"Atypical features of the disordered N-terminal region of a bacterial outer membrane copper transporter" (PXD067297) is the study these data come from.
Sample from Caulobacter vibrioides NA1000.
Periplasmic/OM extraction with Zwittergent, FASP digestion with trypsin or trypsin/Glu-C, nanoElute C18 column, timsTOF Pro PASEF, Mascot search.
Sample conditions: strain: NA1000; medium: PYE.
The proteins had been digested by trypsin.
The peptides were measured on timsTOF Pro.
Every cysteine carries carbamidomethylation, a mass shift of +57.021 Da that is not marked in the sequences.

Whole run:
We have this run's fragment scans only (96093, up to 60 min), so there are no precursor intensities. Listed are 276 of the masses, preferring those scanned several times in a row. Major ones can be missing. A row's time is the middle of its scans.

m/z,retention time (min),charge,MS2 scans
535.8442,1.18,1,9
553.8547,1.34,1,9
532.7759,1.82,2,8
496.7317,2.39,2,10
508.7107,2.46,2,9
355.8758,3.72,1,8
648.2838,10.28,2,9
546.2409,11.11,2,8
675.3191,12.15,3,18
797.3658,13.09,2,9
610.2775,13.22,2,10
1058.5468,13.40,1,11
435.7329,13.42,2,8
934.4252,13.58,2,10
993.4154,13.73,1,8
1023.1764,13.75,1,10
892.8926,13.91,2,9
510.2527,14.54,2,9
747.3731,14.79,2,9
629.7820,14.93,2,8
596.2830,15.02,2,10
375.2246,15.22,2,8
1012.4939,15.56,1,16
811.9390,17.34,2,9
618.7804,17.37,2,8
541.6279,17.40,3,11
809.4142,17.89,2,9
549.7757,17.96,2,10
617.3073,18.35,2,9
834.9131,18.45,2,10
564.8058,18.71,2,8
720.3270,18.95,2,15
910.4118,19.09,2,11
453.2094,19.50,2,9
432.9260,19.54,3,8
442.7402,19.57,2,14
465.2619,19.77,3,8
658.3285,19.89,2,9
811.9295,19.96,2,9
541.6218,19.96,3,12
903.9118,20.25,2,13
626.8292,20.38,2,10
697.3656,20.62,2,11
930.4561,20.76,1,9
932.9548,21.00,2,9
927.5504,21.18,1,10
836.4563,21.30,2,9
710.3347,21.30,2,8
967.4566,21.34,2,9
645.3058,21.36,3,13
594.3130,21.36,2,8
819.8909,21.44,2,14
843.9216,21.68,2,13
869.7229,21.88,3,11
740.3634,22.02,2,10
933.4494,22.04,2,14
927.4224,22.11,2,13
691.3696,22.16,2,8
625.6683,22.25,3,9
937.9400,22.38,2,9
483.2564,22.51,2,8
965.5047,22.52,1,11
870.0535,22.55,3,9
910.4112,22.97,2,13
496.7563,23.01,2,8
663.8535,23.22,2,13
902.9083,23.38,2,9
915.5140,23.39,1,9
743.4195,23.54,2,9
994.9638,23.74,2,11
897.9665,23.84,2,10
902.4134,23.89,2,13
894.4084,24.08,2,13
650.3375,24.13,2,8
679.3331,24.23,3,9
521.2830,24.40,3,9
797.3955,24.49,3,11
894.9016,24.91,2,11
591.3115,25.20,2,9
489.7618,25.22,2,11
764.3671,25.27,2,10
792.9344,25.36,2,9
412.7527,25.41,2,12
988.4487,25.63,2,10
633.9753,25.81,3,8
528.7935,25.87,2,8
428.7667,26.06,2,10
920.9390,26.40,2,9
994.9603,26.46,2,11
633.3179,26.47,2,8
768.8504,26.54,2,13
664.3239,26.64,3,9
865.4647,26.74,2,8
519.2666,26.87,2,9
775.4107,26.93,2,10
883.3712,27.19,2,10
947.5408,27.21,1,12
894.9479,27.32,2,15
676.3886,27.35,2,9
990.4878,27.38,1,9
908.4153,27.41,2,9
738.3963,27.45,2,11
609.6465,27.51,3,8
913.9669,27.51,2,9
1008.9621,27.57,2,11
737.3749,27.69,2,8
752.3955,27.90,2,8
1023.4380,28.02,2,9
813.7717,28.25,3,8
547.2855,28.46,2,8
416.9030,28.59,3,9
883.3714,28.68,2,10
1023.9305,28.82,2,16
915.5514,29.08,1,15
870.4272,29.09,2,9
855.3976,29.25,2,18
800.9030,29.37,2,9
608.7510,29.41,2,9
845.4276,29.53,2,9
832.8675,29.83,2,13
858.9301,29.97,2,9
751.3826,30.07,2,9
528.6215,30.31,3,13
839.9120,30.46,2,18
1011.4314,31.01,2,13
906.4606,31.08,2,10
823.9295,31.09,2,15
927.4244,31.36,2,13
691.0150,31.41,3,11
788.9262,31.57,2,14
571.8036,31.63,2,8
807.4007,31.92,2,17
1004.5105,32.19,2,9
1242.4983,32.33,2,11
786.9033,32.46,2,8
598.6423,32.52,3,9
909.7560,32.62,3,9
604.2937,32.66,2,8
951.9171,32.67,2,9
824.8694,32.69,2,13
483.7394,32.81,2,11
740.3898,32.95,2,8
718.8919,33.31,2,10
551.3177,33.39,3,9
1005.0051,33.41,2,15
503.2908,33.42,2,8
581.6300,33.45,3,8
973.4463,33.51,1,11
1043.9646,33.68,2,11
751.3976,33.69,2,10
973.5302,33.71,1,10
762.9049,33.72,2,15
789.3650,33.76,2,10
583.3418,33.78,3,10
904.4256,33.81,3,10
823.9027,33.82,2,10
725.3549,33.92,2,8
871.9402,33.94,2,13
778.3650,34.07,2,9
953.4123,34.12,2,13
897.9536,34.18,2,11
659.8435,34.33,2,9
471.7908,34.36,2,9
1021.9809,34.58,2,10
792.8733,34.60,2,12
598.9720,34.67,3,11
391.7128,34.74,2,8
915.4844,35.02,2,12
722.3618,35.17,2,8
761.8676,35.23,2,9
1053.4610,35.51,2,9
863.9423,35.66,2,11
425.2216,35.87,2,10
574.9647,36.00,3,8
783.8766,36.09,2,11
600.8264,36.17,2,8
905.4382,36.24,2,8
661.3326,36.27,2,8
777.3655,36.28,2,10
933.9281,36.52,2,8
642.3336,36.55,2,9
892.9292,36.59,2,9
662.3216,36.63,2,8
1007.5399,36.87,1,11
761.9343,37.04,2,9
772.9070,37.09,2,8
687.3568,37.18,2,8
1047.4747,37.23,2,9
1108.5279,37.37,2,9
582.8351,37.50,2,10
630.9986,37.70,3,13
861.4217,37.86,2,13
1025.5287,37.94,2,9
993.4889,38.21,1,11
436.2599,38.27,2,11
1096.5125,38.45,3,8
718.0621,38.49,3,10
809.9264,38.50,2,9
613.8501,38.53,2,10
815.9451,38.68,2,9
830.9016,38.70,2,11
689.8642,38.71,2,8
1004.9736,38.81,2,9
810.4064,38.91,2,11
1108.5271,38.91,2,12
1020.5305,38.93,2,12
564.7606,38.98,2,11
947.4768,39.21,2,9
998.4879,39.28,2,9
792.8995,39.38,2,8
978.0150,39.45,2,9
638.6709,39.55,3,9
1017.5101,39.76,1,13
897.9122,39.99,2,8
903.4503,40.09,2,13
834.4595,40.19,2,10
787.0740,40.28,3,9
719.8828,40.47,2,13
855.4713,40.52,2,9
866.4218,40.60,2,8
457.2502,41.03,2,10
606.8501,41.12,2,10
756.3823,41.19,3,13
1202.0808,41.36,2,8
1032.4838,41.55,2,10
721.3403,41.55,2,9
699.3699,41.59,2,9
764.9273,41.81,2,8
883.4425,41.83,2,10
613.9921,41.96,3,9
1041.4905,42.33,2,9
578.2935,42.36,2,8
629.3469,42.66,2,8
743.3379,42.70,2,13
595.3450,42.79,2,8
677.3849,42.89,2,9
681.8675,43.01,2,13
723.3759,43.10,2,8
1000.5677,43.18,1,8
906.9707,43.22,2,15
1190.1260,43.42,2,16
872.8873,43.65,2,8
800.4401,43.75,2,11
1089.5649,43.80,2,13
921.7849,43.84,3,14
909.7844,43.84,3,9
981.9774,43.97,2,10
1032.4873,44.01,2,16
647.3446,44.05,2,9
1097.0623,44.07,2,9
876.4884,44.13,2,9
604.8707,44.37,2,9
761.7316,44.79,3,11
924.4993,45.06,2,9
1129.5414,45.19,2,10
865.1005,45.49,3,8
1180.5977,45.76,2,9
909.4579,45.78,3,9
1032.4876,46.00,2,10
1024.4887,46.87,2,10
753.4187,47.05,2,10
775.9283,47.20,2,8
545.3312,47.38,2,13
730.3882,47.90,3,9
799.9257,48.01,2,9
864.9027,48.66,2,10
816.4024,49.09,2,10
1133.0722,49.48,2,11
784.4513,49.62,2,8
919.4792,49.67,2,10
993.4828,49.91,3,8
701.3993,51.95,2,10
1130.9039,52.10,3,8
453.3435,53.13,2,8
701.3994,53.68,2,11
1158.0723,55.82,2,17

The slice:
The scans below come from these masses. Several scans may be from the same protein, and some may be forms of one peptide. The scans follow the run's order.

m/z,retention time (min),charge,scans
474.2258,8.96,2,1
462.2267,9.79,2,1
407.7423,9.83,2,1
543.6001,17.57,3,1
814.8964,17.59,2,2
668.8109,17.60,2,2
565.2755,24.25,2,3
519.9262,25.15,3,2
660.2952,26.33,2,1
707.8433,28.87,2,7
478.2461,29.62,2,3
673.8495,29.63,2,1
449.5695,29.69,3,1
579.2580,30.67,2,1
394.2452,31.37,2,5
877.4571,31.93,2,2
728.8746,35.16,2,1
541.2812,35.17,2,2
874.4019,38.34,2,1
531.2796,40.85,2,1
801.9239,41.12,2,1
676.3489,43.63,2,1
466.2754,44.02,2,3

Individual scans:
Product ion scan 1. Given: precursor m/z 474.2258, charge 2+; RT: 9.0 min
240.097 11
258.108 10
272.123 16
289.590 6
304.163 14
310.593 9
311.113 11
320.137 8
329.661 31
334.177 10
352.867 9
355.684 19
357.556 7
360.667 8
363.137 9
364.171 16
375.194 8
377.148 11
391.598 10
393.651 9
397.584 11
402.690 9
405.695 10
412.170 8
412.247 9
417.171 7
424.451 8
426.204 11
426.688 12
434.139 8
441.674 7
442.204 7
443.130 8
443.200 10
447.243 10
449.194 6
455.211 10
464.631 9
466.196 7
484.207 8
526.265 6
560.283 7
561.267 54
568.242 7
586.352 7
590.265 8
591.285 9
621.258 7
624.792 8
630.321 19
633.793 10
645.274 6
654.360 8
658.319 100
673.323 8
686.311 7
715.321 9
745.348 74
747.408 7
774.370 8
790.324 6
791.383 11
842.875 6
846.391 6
Sequence: TTSPDAAER (firm, 99%)
From: NADH-ubiquinone oxidoreductase (CCNA_03538, A0A0H3CF78)
Interpreted peaks: 304.163 -> y2, 375.194 -> y3, 561.267 -> y5, 658.319 -> y6, 329.661 -> y6++, 745.348 -> y7, 846.391 -> y8, 364.171 -> y7-H2O++, 272.123 -> b3-H2O, 484.207 -> b5-H2O, 258.108 -> int. DAA

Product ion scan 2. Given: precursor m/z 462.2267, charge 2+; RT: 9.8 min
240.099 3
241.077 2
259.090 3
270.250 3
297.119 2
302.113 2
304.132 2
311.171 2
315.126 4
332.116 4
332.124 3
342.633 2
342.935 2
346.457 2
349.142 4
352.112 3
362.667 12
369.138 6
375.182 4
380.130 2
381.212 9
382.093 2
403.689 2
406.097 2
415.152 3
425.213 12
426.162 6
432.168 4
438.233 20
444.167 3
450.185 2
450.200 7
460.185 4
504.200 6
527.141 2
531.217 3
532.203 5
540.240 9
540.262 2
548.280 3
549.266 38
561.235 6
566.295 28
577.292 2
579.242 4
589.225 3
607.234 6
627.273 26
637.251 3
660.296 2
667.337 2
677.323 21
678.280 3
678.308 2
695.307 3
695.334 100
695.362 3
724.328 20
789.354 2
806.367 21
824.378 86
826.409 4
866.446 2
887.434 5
Sequence: VEEQGYAK (firm, 99%)
From: Bacterial ceramide synthase (bcerS, A0A0H3C8X0)
Interpreted peaks: 381.212 -> y3, 438.233 -> y4, 566.295 -> y5, 695.334 -> y6, 824.378 -> y7, 549.266 -> y5-NH3, 677.323 -> y6-H2O, 678.308 -> y6-NH3, 806.367 -> y7-H2O, 403.689 -> y7-H2O++, 259.090 -> int. EE

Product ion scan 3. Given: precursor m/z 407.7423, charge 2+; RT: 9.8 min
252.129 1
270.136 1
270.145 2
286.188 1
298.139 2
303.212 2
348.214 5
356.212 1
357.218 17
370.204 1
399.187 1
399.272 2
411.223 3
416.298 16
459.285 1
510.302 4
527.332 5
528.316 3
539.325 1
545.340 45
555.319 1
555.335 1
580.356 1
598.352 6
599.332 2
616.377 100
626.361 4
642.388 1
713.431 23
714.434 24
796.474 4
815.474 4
Sequence: TPAELKR (firm, 99%)
From: Bacterial ceramide synthase (bcerS, A0A0H3C8X0)
Interpreted peaks: 303.212 -> y2, 416.298 -> y3, 545.340 -> y4, 616.377 -> y5, 713.431 -> y6, 357.218 -> y6++, 270.145 -> b3, 399.187 -> b4, 286.188 -> y2-NH3, 399.272 -> y3-NH3, 527.332 -> y4-H2O, 528.316 -> y4-NH3, 348.214 -> y6-H2O++, 298.139 -> int. PAE, 411.223 -> int. PAEL

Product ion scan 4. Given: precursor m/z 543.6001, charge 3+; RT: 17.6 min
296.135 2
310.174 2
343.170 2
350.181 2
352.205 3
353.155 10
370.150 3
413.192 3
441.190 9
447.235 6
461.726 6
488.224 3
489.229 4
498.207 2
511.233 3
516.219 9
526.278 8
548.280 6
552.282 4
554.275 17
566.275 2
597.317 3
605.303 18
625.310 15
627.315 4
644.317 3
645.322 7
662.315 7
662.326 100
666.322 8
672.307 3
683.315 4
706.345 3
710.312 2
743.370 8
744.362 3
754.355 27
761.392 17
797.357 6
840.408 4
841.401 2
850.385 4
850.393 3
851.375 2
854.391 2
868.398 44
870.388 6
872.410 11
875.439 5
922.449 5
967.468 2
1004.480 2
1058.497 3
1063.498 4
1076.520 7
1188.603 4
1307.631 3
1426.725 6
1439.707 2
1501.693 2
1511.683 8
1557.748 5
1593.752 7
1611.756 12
Sequence: AMTHIAENVGGTHYK (firm, 99%)
From: Bacterial ceramide synthase (bcerS, A0A0H3C8X0)
Interpreted peaks: 310.174 -> y2, 447.235 -> y3, 548.280 -> y4, 605.303 -> y5, 662.326 -> y6, 761.392 -> y7, 875.439 -> y8, 1004.480 -> y9, 1188.603 -> y11, 1557.748 -> y14, 441.190 -> b4, 554.275 -> b5, 625.310 -> b6, 754.355 -> b7, 868.398 -> b8, 967.468 -> b9, 644.317 -> y6-H2O, 744.362 -> y7-NH3, 1058.497 -> y10-NH3, 850.385 -> b8-H2O, 851.375 -> b8-NH3, 1063.498 -> b11-H2O, 526.278 -> a5, 597.317 -> a6, 840.408 -> a8, 296.135 -> int. GTH, 353.155 -> int. GGTH

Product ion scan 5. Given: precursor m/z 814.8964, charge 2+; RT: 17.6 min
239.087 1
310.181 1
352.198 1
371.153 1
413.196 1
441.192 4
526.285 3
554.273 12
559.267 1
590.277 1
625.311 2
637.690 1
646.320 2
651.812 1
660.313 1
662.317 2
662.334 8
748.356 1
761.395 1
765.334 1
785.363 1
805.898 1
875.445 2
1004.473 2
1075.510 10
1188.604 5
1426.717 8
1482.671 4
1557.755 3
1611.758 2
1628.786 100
Same neutral mass as scan 4, at another charge and at about the same time. Shared peaks include scan 4's b6, y2, y6, y7, y8, y9, y11 and y14.
Sequence: AMTHIAENVGGTHYK (firm, 99%)
From: Bacterial ceramide synthase (bcerS, A0A0H3C8X0)
Interpreted peaks: 310.181 -> y2, 662.317 -> y6, 761.395 -> y7, 875.445 -> y8, 1004.473 -> y9, 1075.510 -> y10, 1188.604 -> y11, 1426.717 -> y13, 1557.755 -> y14, 441.192 -> b4, 554.273 -> b5, 625.311 -> b6, 660.313 -> b13++, 1482.671 -> b14, 413.196 -> a4, 805.898 -> precursor-H2O++, 1628.786 -> precursor, 352.198 -> int. THI

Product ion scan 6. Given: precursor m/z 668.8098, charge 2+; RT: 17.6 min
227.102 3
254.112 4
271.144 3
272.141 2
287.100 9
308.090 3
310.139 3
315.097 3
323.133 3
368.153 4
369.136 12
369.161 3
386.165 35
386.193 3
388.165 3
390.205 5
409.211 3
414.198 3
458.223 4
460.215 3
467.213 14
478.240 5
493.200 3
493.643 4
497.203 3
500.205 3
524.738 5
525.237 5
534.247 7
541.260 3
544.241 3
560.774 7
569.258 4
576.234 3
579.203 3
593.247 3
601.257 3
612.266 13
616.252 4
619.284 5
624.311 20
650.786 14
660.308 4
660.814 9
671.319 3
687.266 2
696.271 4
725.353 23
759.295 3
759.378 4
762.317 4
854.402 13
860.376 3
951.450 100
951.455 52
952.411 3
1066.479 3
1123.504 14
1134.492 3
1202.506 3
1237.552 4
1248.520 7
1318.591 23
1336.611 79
Sequence: VNGDPETFSSQR (firm, 99%)
From: Cytochrome P450 CypX (CCNA_00995, A0A0H3C733)
Interpreted peaks: 390.205 -> y3, 624.311 -> y5, 725.353 -> y6, 854.402 -> y7, 951.455 -> y8, 1066.479 -> y9, 1123.504 -> y10, 1237.552 -> y11, 619.284 -> y11++, 271.144 -> b3, 386.165 -> b4, 612.266 -> b6, 860.376 -> b8, 460.215 -> y4-NH3, 524.738 -> y9-H2O++, 525.237 -> y9-NH3++, 254.112 -> b3-NH3, 368.153 -> b4-H2O, 369.136 -> b4-NH3, 696.271 -> b7-NH3, 660.308 -> precursor-NH3++, 1336.611 -> precursor, 287.100 -> int. NGD

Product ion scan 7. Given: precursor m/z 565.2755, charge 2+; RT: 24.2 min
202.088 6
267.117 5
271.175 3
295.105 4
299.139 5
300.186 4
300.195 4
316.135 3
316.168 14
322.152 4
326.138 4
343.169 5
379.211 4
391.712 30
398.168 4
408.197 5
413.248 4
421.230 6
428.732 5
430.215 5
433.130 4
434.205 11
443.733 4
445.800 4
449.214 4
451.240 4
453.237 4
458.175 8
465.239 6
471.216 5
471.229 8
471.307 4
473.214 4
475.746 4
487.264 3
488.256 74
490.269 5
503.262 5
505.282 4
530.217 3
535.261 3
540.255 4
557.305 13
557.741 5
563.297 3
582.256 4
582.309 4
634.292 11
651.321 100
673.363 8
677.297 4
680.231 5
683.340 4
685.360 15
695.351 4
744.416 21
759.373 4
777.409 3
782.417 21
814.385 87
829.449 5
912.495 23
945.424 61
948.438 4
Sequence: AIMYYGAANR (good, 90%)
From: Cytochrome P450 CypX (CCNA_00995, A0A0H3C733)
Interpreted peaks: 488.256 -> y5, 651.321 -> y6, 814.385 -> y7, 945.424 -> y8, 473.214 -> y8++, 316.168 -> b3, 343.169 -> y3-NH3, 471.229 -> y5-NH3, 634.292 -> y6-NH3, 408.197 -> int. IMY, 458.175 -> int. MYY

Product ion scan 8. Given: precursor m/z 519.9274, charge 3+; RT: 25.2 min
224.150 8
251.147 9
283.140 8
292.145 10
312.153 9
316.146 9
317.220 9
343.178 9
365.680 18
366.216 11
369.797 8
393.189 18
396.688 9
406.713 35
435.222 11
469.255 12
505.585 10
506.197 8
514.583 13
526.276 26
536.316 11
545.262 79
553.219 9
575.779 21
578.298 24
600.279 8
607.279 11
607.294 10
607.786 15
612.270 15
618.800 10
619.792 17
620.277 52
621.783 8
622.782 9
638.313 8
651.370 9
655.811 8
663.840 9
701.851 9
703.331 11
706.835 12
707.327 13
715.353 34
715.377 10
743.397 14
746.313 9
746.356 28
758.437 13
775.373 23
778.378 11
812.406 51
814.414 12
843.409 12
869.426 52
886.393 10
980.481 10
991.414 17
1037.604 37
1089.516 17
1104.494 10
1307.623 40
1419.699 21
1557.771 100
Sequence: HIAFGYGPHTCIGK (firm, 99%)
From: Cytochrome P450 CypX (CCNA_00995, A0A0H3C733)
Interpreted peaks: 317.220 -> y3, 578.298 -> y5, 715.353 -> y6, 812.406 -> y7, 406.713 -> y7++, 869.426 -> y8, 435.222 -> y8++, 1089.516 -> y10, 545.262 -> y10++, 618.800 -> y11++, 1307.623 -> y12, 251.147 -> b2, 469.255 -> b4, 526.276 -> b5, 746.356 -> b7, 843.409 -> b8, 980.481 -> b9, 701.851 -> y13-H2O++, 612.270 -> b11-H2O++, 1557.771 -> precursor, 393.189 -> int. GPHT

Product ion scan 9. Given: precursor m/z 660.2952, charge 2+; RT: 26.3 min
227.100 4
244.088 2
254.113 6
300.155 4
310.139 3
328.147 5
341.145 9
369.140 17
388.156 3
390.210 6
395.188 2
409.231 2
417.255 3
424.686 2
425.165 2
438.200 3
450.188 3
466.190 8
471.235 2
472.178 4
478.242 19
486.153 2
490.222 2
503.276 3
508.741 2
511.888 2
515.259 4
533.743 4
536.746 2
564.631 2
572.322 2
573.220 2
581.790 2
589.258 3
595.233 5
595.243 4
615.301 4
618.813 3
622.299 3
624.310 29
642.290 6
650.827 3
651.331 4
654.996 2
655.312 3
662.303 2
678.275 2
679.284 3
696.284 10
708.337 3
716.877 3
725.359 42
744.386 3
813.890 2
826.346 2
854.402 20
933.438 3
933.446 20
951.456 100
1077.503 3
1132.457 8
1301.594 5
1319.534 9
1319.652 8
Relative to scan 6, this peptide measures about 17.03 Da lighter. The peaks in common include that scan's y3, y5, y6, y7 and y8. Moved by the same mass: that scan's b3 to 254.113, b4 to 369.140, b6 to 595.233.
Sequence: VN[-17.0265]GDPETFSSQR (fair, 70%)
From: Cytochrome P450 CypX (CCNA_00995, A0A0H3C733), if the peptide is right
Interpreted peaks: 390.210 -> y3, 624.310 -> y5, 725.359 -> y6, 854.402 -> y7, 951.456 -> y8, 533.743 -> y9++, 254.113 -> b3, 369.140 -> b4, 466.190 -> b5, 595.233 -> b6, 696.284 -> b7, 708.337 -> y6-NH3, 933.446 -> y8-H2O, 678.275 -> b7-H2O, 341.145 -> a4, 438.200 -> a5, 227.100 -> int. PE

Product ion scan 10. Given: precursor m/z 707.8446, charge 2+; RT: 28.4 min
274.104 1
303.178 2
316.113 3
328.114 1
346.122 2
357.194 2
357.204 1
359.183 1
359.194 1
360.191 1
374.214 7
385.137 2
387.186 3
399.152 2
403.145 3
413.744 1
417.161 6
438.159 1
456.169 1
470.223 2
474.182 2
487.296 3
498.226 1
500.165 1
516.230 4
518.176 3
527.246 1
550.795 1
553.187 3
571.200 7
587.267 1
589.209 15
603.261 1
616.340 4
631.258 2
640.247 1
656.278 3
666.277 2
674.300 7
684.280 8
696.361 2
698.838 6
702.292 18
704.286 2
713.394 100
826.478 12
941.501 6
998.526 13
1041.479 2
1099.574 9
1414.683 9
Sequence: ADETGDIPEIAQR (firm, 99%)
From: Bacterial ceramide synthase (bcerS, A0A0H3C8X0)
Interpreted peaks: 303.178 -> y2, 374.214 -> y3, 487.296 -> y4, 616.340 -> y5, 713.394 -> y6, 357.204 -> y6++, 826.478 -> y7, 413.744 -> y7++, 941.501 -> y8, 998.526 -> y9, 1099.574 -> y10, 316.113 -> b3, 417.161 -> b4, 474.182 -> b5, 589.209 -> b6, 702.292 -> b7, 1041.479 -> b10, 696.361 -> y6-NH3, 399.152 -> b4-H2O, 456.169 -> b5-H2O, 571.200 -> b6-H2O, 684.280 -> b7-H2O, 674.300 -> a7, 698.838 -> precursor-H2O++, 1414.683 -> precursor, 274.104 -> int. TGD, 328.114 -> int. DET-H2O, 346.122 -> int. DET, 387.186 -> int. TGDI, 403.145 -> int. DETG

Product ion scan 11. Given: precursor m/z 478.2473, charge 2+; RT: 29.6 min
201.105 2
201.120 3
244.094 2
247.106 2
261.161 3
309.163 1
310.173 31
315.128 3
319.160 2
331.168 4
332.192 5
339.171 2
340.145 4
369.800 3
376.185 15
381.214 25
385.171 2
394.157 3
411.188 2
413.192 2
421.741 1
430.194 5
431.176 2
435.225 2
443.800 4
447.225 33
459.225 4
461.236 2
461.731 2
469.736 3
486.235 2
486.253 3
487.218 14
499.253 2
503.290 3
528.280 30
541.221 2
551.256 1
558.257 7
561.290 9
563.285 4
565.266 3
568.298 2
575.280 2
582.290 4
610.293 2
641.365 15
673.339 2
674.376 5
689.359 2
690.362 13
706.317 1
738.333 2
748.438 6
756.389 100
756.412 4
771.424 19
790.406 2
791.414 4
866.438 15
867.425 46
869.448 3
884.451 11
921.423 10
Sequence: AQDLFAYK (firm, 99%)
From: Bacterial ceramide synthase (bcerS, A0A0H3C8X0)
Interpreted peaks: 310.173 -> y2, 381.214 -> y3, 528.280 -> y4, 641.365 -> y5, 756.389 -> y6, 884.451 -> y7, 315.128 -> b3, 575.280 -> b5, 866.438 -> y7-H2O, 867.425 -> y7-NH3, 411.188 -> b4-NH3, 558.257 -> b5-NH3, 469.736 -> precursor-NH3++, 244.094 -> int. QD, 261.161 -> int. LF, 376.185 -> int. DLF, 447.225 -> int. DLFA

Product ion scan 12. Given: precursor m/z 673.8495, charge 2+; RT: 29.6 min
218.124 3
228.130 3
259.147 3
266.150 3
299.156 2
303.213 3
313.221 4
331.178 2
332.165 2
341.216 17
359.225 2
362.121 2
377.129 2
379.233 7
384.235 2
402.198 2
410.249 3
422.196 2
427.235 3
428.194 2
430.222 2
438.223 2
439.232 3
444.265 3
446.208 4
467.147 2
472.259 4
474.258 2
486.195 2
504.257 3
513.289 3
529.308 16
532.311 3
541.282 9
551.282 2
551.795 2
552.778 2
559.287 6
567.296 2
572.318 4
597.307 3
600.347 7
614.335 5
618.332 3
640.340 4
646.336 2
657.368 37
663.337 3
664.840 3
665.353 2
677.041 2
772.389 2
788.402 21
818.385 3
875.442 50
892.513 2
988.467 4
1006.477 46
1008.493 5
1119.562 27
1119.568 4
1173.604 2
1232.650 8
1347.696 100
Sequence: GGILMSMGAPEKR (firm, 99%)
From: Cytochrome P450 CypX (CCNA_00995, A0A0H3C733)
Interpreted peaks: 303.213 -> y2, 529.308 -> y4, 600.347 -> y5, 657.368 -> y6, 788.402 -> y7, 875.442 -> y8, 438.223 -> y8++, 1006.477 -> y9, 1119.562 -> y10, 1232.650 -> y11, 228.130 -> b3, 341.216 -> b4, 472.259 -> b5, 559.287 -> b6, 818.385 -> b9, 640.340 -> y6-NH3, 988.467 -> y9-H2O, 551.282 -> y10-H2O++, 541.282 -> b6-H2O, 313.221 -> a4, 444.265 -> a5, 664.840 -> precursor-H2O++, 332.165 -> int. LMS

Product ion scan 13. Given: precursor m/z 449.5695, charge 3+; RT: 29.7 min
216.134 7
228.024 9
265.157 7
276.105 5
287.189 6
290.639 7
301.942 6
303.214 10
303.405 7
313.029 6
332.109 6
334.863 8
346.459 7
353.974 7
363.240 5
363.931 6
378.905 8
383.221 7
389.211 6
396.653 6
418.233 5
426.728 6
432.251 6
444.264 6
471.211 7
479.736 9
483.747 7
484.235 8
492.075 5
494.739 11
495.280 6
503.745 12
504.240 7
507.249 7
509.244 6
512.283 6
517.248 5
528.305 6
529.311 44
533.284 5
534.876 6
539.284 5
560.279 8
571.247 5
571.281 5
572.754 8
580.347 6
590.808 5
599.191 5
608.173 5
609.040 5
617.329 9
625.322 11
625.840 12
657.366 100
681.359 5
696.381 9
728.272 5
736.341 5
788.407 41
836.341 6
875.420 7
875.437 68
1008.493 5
The same neutral mass as scan 12, in a different charge state and at about the same time. The peaks in common include scan 12's y2, y4, y6, y7 and y8.
Sequence: GGILMSMGAPEKR (firm, 99%)
From: Cytochrome P450 CypX (CCNA_00995, A0A0H3C733)
Interpreted peaks: 303.214 -> y2, 432.251 -> y3, 529.311 -> y4, 265.157 -> y4++, 657.366 -> y6, 788.407 -> y7, 875.437 -> y8, 503.745 -> y9++, 560.279 -> y10++, 512.283 -> y4-NH3, 494.739 -> y9-H2O++

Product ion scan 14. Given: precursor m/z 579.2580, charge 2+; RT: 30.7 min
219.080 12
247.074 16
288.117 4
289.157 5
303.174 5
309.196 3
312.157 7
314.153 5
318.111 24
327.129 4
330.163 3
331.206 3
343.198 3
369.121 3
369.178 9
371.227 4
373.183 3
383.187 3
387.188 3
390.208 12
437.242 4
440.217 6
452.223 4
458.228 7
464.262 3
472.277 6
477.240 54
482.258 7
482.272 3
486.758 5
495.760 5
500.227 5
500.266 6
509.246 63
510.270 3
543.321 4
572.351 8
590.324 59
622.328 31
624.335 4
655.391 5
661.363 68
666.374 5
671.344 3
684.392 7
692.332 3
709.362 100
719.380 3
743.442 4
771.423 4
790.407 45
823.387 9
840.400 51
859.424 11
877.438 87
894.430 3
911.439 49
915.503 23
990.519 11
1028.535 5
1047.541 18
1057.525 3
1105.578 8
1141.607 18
Sequence: DMAMSLGYNR (firm, 99%)
From: Bacterial ceramide synthase (bcerS, A0A0H3C8X0)
Interpreted peaks: 452.223 -> y3, 509.246 -> y4, 622.328 -> y5, 709.362 -> y6, 840.400 -> y7, 911.439 -> y8, 247.074 -> b2, 318.111 -> b3, 692.332 -> y6-NH3, 219.080 -> a2

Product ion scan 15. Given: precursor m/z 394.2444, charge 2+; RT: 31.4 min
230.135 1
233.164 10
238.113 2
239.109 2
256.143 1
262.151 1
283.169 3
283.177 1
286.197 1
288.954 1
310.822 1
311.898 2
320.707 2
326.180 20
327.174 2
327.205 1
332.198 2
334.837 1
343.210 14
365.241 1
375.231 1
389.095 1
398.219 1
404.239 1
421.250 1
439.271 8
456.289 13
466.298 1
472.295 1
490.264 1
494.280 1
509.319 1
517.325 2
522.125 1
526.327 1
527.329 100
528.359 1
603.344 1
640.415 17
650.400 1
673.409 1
Sequence: FIALPAR (firm, 99%)
From: Bacterial ceramide synthase (bcerS, A0A0H3C8X0)
Interpreted peaks: 343.210 -> y3, 456.289 -> y4, 527.329 -> y5, 640.415 -> y6, 320.707 -> y6++, 332.198 -> b3, 326.180 -> y3-NH3, 439.271 -> y4-NH3, 233.164 -> a2

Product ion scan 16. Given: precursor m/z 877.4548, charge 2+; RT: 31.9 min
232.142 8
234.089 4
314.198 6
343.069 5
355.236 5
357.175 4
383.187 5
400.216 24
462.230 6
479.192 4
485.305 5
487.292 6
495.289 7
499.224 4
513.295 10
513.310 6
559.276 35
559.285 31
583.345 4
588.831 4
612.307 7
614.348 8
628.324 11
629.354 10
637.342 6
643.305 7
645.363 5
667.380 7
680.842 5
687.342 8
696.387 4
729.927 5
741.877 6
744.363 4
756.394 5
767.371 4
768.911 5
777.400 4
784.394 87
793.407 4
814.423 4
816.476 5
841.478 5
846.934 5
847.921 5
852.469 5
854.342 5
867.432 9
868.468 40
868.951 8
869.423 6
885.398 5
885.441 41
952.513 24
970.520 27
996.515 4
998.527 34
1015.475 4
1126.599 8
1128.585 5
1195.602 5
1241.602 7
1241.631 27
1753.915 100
Sequence: ISAQIDQLTPQPTEGR (firm, 99%)
From: Bacterial ceramide synthase (bcerS, A0A0H3C8X0)
Interpreted peaks: 232.142 -> y2, 462.230 -> y4, 559.285 -> y5, 687.342 -> y6, 784.394 -> y7, 885.441 -> y8, 998.527 -> y9, 1126.599 -> y10, 1241.602 -> y11, 741.877 -> y13++, 777.400 -> y14++, 400.216 -> b4, 513.310 -> b5, 628.324 -> b6, 756.394 -> b7, 970.520 -> b9, 767.371 -> y7-NH3, 867.432 -> y8-H2O, 612.307 -> y11-H2O++, 383.187 -> b4-NH3, 495.289 -> b5-H2O, 952.513 -> b9-H2O, 485.305 -> a5, 868.468 -> precursor-H2O++, 868.951 -> precursor-NH3++, 1753.915 -> precursor, 357.175 -> int. QID

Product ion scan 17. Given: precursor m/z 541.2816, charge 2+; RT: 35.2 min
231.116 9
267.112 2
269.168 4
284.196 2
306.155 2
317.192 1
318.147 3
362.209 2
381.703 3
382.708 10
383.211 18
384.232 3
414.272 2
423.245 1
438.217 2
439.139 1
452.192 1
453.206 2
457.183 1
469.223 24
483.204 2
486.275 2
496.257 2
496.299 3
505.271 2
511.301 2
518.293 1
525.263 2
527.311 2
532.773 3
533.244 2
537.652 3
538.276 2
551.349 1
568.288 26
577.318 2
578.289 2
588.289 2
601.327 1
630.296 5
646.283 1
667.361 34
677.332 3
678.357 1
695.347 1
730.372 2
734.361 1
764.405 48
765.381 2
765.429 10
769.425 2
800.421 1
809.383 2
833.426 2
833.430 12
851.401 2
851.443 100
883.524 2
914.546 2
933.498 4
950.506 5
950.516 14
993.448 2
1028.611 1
Sequence: MVSPVVYMR (firm, 99%)
From: Cytochrome P450 CypX (CCNA_00995, A0A0H3C733)
Interpreted peaks: 306.155 -> y2, 469.223 -> y3, 568.288 -> y4, 667.361 -> y5, 764.405 -> y6, 382.708 -> y6++, 851.443 -> y7, 950.516 -> y8, 231.116 -> b2, 318.147 -> b3, 452.192 -> y3-NH3, 833.430 -> y7-H2O, 933.498 -> y8-NH3, 496.257 -> b5-H2O, 532.773 -> precursor-NH3++, 362.209 -> int. VVY

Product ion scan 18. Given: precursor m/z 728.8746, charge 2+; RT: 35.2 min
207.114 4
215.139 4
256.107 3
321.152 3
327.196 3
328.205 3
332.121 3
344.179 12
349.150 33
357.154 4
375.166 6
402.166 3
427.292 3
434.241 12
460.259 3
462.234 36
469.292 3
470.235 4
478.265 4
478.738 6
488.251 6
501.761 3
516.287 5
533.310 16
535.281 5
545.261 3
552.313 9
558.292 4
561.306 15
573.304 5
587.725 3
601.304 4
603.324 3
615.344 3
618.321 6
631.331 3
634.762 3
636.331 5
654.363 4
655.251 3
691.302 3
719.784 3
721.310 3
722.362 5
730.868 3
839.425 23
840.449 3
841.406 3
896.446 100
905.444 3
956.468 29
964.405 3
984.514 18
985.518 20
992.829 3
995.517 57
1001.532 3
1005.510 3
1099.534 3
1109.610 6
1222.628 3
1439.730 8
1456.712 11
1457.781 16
Sequence: AYNLVGGETLTYR (firm, 99%)
From: NADH-ubiquinone oxidoreductase (CCNA_03538, A0A0H3CF78)
Interpreted peaks: 552.313 -> y4, 839.425 -> y7, 896.446 -> y8, 995.517 -> y9, 1222.628 -> y11, 349.150 -> b3, 462.234 -> b4, 561.306 -> b5, 618.321 -> b6, 905.444 -> b9, 535.281 -> y4-NH3, 636.331 -> y5-NH3, 332.121 -> b3-NH3, 601.304 -> b6-NH3, 207.114 -> a2, 321.152 -> a3, 434.241 -> a4, 533.310 -> a5, 215.139 -> int. TL, 344.179 -> int. ETL

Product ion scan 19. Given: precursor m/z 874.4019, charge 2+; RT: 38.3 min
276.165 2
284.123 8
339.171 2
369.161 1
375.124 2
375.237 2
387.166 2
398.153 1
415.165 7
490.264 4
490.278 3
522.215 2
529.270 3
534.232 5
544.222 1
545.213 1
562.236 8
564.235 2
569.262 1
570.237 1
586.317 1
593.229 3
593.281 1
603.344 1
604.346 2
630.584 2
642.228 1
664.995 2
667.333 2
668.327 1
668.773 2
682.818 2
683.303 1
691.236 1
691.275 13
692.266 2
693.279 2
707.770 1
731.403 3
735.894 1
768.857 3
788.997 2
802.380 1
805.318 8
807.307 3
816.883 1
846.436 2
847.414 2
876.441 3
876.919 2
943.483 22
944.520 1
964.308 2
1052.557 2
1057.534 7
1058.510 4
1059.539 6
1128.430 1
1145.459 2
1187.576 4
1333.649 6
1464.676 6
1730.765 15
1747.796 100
Sequence: DPAMFENPDQLDVTR (firm, 99%)
From: Cytochrome P450 CypX (CCNA_00995, A0A0H3C733)
Interpreted peaks: 276.165 -> y2, 375.237 -> y3, 490.264 -> y4, 603.344 -> y5, 731.403 -> y6, 846.436 -> y7, 943.483 -> y8, 1057.534 -> y9, 529.270 -> y9++, 1333.649 -> y11, 667.333 -> y11++, 1464.676 -> y12, 816.883 -> y14++, 284.123 -> b3, 415.165 -> b4, 562.236 -> b5, 691.275 -> b6, 805.318 -> b7, 1145.459 -> b10, 586.317 -> y5-NH3, 544.222 -> b5-H2O, 1128.430 -> b10-NH3, 1747.796 -> precursor, 569.262 -> int. PDQLD, 668.327 -> int. PDQLDV

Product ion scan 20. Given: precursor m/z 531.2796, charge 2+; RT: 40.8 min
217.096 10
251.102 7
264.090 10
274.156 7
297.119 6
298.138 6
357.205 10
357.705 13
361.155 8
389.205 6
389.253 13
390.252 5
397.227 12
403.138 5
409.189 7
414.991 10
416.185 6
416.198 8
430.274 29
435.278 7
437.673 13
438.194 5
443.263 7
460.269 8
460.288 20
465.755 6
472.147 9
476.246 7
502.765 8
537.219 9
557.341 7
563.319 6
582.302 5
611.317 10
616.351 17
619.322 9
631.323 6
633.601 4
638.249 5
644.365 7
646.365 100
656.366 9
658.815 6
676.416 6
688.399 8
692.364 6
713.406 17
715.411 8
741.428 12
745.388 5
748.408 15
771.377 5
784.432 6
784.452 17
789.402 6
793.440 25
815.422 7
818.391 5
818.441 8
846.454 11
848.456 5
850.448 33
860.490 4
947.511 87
Sequence: GGPGFWALTR (firm, 99%)
From: Cytochrome P450 CypX (CCNA_00995, A0A0H3C733)
Interpreted peaks: 389.253 -> y3, 460.288 -> y4, 646.365 -> y5, 793.440 -> y6, 397.227 -> y6++, 850.448 -> y7, 947.511 -> y8, 502.765 -> y9++, 416.198 -> b5, 443.263 -> y4-NH3

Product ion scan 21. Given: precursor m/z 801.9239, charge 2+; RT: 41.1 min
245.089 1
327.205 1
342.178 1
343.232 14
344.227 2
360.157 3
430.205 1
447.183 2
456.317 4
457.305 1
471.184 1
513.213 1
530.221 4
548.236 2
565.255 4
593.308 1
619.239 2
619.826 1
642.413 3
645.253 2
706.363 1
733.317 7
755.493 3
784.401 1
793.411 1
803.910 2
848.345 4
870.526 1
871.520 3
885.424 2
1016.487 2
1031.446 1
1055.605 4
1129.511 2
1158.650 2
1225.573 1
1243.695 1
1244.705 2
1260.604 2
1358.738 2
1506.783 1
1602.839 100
Sequence: PFDSTNADLSVIPVK (firm, 99%)
From: Bacterial ceramide synthase (bcerS, A0A0H3C8X0)
Interpreted peaks: 343.232 -> y3, 456.317 -> y4, 642.413 -> y6, 755.493 -> y7, 870.526 -> y8, 1055.605 -> y10, 1243.695 -> y12, 1358.738 -> y13, 360.157 -> b3, 447.183 -> b4, 548.236 -> b5, 733.317 -> b7, 848.345 -> b8, 1260.604 -> b12, 530.221 -> b5-H2O, 645.253 -> b6-NH3, 1031.446 -> b10-NH3, 1129.511 -> b11-H2O, 793.411 -> precursor-NH3++, 1602.839 -> precursor

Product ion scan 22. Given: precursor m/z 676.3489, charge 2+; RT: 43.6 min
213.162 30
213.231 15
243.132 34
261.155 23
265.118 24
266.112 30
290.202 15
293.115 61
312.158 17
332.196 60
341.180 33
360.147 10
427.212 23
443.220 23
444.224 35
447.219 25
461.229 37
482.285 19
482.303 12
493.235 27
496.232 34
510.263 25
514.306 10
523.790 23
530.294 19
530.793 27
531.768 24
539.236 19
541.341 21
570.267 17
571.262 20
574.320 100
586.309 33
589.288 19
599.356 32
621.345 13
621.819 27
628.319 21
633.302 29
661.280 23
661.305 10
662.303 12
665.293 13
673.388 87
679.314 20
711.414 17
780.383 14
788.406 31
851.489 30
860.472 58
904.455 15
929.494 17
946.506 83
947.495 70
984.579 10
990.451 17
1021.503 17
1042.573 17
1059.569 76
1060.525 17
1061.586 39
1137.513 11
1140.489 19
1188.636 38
Sequence: YEISWVLEANK (firm, 99%)
From: Bacterial ceramide synthase (bcerS, A0A0H3C8X0)
Interpreted peaks: 261.155 -> y2, 332.196 -> y3, 461.229 -> y4, 574.320 -> y5, 673.388 -> y6, 946.506 -> y8, 1059.569 -> y9, 530.294 -> y9++, 1188.636 -> y10, 293.115 -> b2, 493.235 -> b4, 679.314 -> b5, 443.220 -> y4-H2O, 1042.573 -> y9-NH3, 586.309 -> y10-NH3++, 661.305 -> b5-H2O, 265.118 -> a2, 213.162 -> int. VL

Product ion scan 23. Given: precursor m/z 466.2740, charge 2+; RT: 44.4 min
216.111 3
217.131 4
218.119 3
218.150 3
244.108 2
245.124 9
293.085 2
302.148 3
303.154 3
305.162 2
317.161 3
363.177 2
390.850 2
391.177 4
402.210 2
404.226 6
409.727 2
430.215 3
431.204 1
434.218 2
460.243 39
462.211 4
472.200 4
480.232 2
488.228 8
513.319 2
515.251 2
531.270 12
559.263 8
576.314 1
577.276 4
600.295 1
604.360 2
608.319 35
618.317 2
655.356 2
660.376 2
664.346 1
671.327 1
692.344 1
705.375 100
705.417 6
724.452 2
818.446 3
Sequence: LLPFGWAK (firm, 98%)
From: Bacterial ceramide synthase (bcerS, A0A0H3C8X0)
Interpreted peaks: 218.150 -> y2, 404.226 -> y3, 608.319 -> y5, 705.375 -> y6, 818.446 -> y7, 409.727 -> y7++, 216.111 -> int. GW-CO, 244.108 -> int. GW, 302.148 -> int. PFG, 391.177 -> int. FGW, 462.211 -> int. FGWA, 488.228 -> int. PFGW, 559.263 -> int. PFGWA

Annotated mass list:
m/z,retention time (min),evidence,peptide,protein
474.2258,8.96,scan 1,TTSPDAAER,NADH-ubiquinone oxidoreductase (A0A0H3CF78)
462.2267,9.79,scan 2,VEEQGYAK,bcerS
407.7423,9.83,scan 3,TPAELKR,bcerS
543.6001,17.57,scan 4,AMTHIAENVGGTHYK,bcerS
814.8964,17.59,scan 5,AMTHIAENVGGTHYK,bcerS
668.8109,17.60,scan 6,VNGDPETFSSQR,Cytochrome P450 CypX (A0A0H3C733)
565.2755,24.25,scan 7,AIMYYGAANR,Cytochrome P450 CypX (A0A0H3C733)
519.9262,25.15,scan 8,HIAFGYGPHTCIGK,Cytochrome P450 CypX (A0A0H3C733)
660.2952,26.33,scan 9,VN[-17.0265]GDPETFSSQR (uncertain),"Cytochrome P450 CypX (A0A0H3C733), if the peptide is right"
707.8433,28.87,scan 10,ADETGDIPEIAQR,bcerS
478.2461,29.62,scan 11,AQDLFAYK,bcerS
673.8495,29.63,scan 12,GGILMSMGAPEKR,Cytochrome P450 CypX (A0A0H3C733)
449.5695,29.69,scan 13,GGILMSMGAPEKR,Cytochrome P450 CypX (A0A0H3C733)
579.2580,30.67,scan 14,DMAMSLGYNR,bcerS
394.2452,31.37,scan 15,FIALPAR,bcerS
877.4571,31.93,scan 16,ISAQIDQLTPQPTEGR,bcerS
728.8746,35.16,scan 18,AYNLVGGETLTYR,NADH-ubiquinone oxidoreductase (A0A0H3CF78)
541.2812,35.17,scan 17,MVSPVVYMR,Cytochrome P450 CypX (A0A0H3C733)
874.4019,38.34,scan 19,DPAMFENPDQLDVTR,Cytochrome P450 CypX (A0A0H3C733)
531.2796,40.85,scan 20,GGPGFWALTR,Cytochrome P450 CypX (A0A0H3C733)
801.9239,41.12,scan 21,PFDSTNADLSVIPVK,bcerS
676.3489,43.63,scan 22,YEISWVLEANK,bcerS
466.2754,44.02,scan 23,LLPFGWAK,bcerS

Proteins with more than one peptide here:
- Scans 1 and 18: 2 peptides of NADH-ubiquinone oxidoreductase (CCNA_03538, A0A0H3CF78). These scans cover residues 105-113 and 202-214 of its 289 residues.
- Scans 2, 3, 4, 5, 10, 11, 14, 15, 16, 21, 22 and 23: 11 peptides of Bacterial ceramide synthase (bcerS, A0A0H3C8X0). These scans cover residues 2-30, 78-93, 167-195, 290-297 and 340-375 of its 384 residues.
- Scans 6, 7, 8, 12, 13, 17, 19 and 20: 7 peptides of Cytochrome P450 CypX (CCNA_00995, A0A0H3C733). These scans cover residues 61-70, 77-101, 327-335, 355-379 and 385-398 of its 444 residues. Scan 9 may belong here too.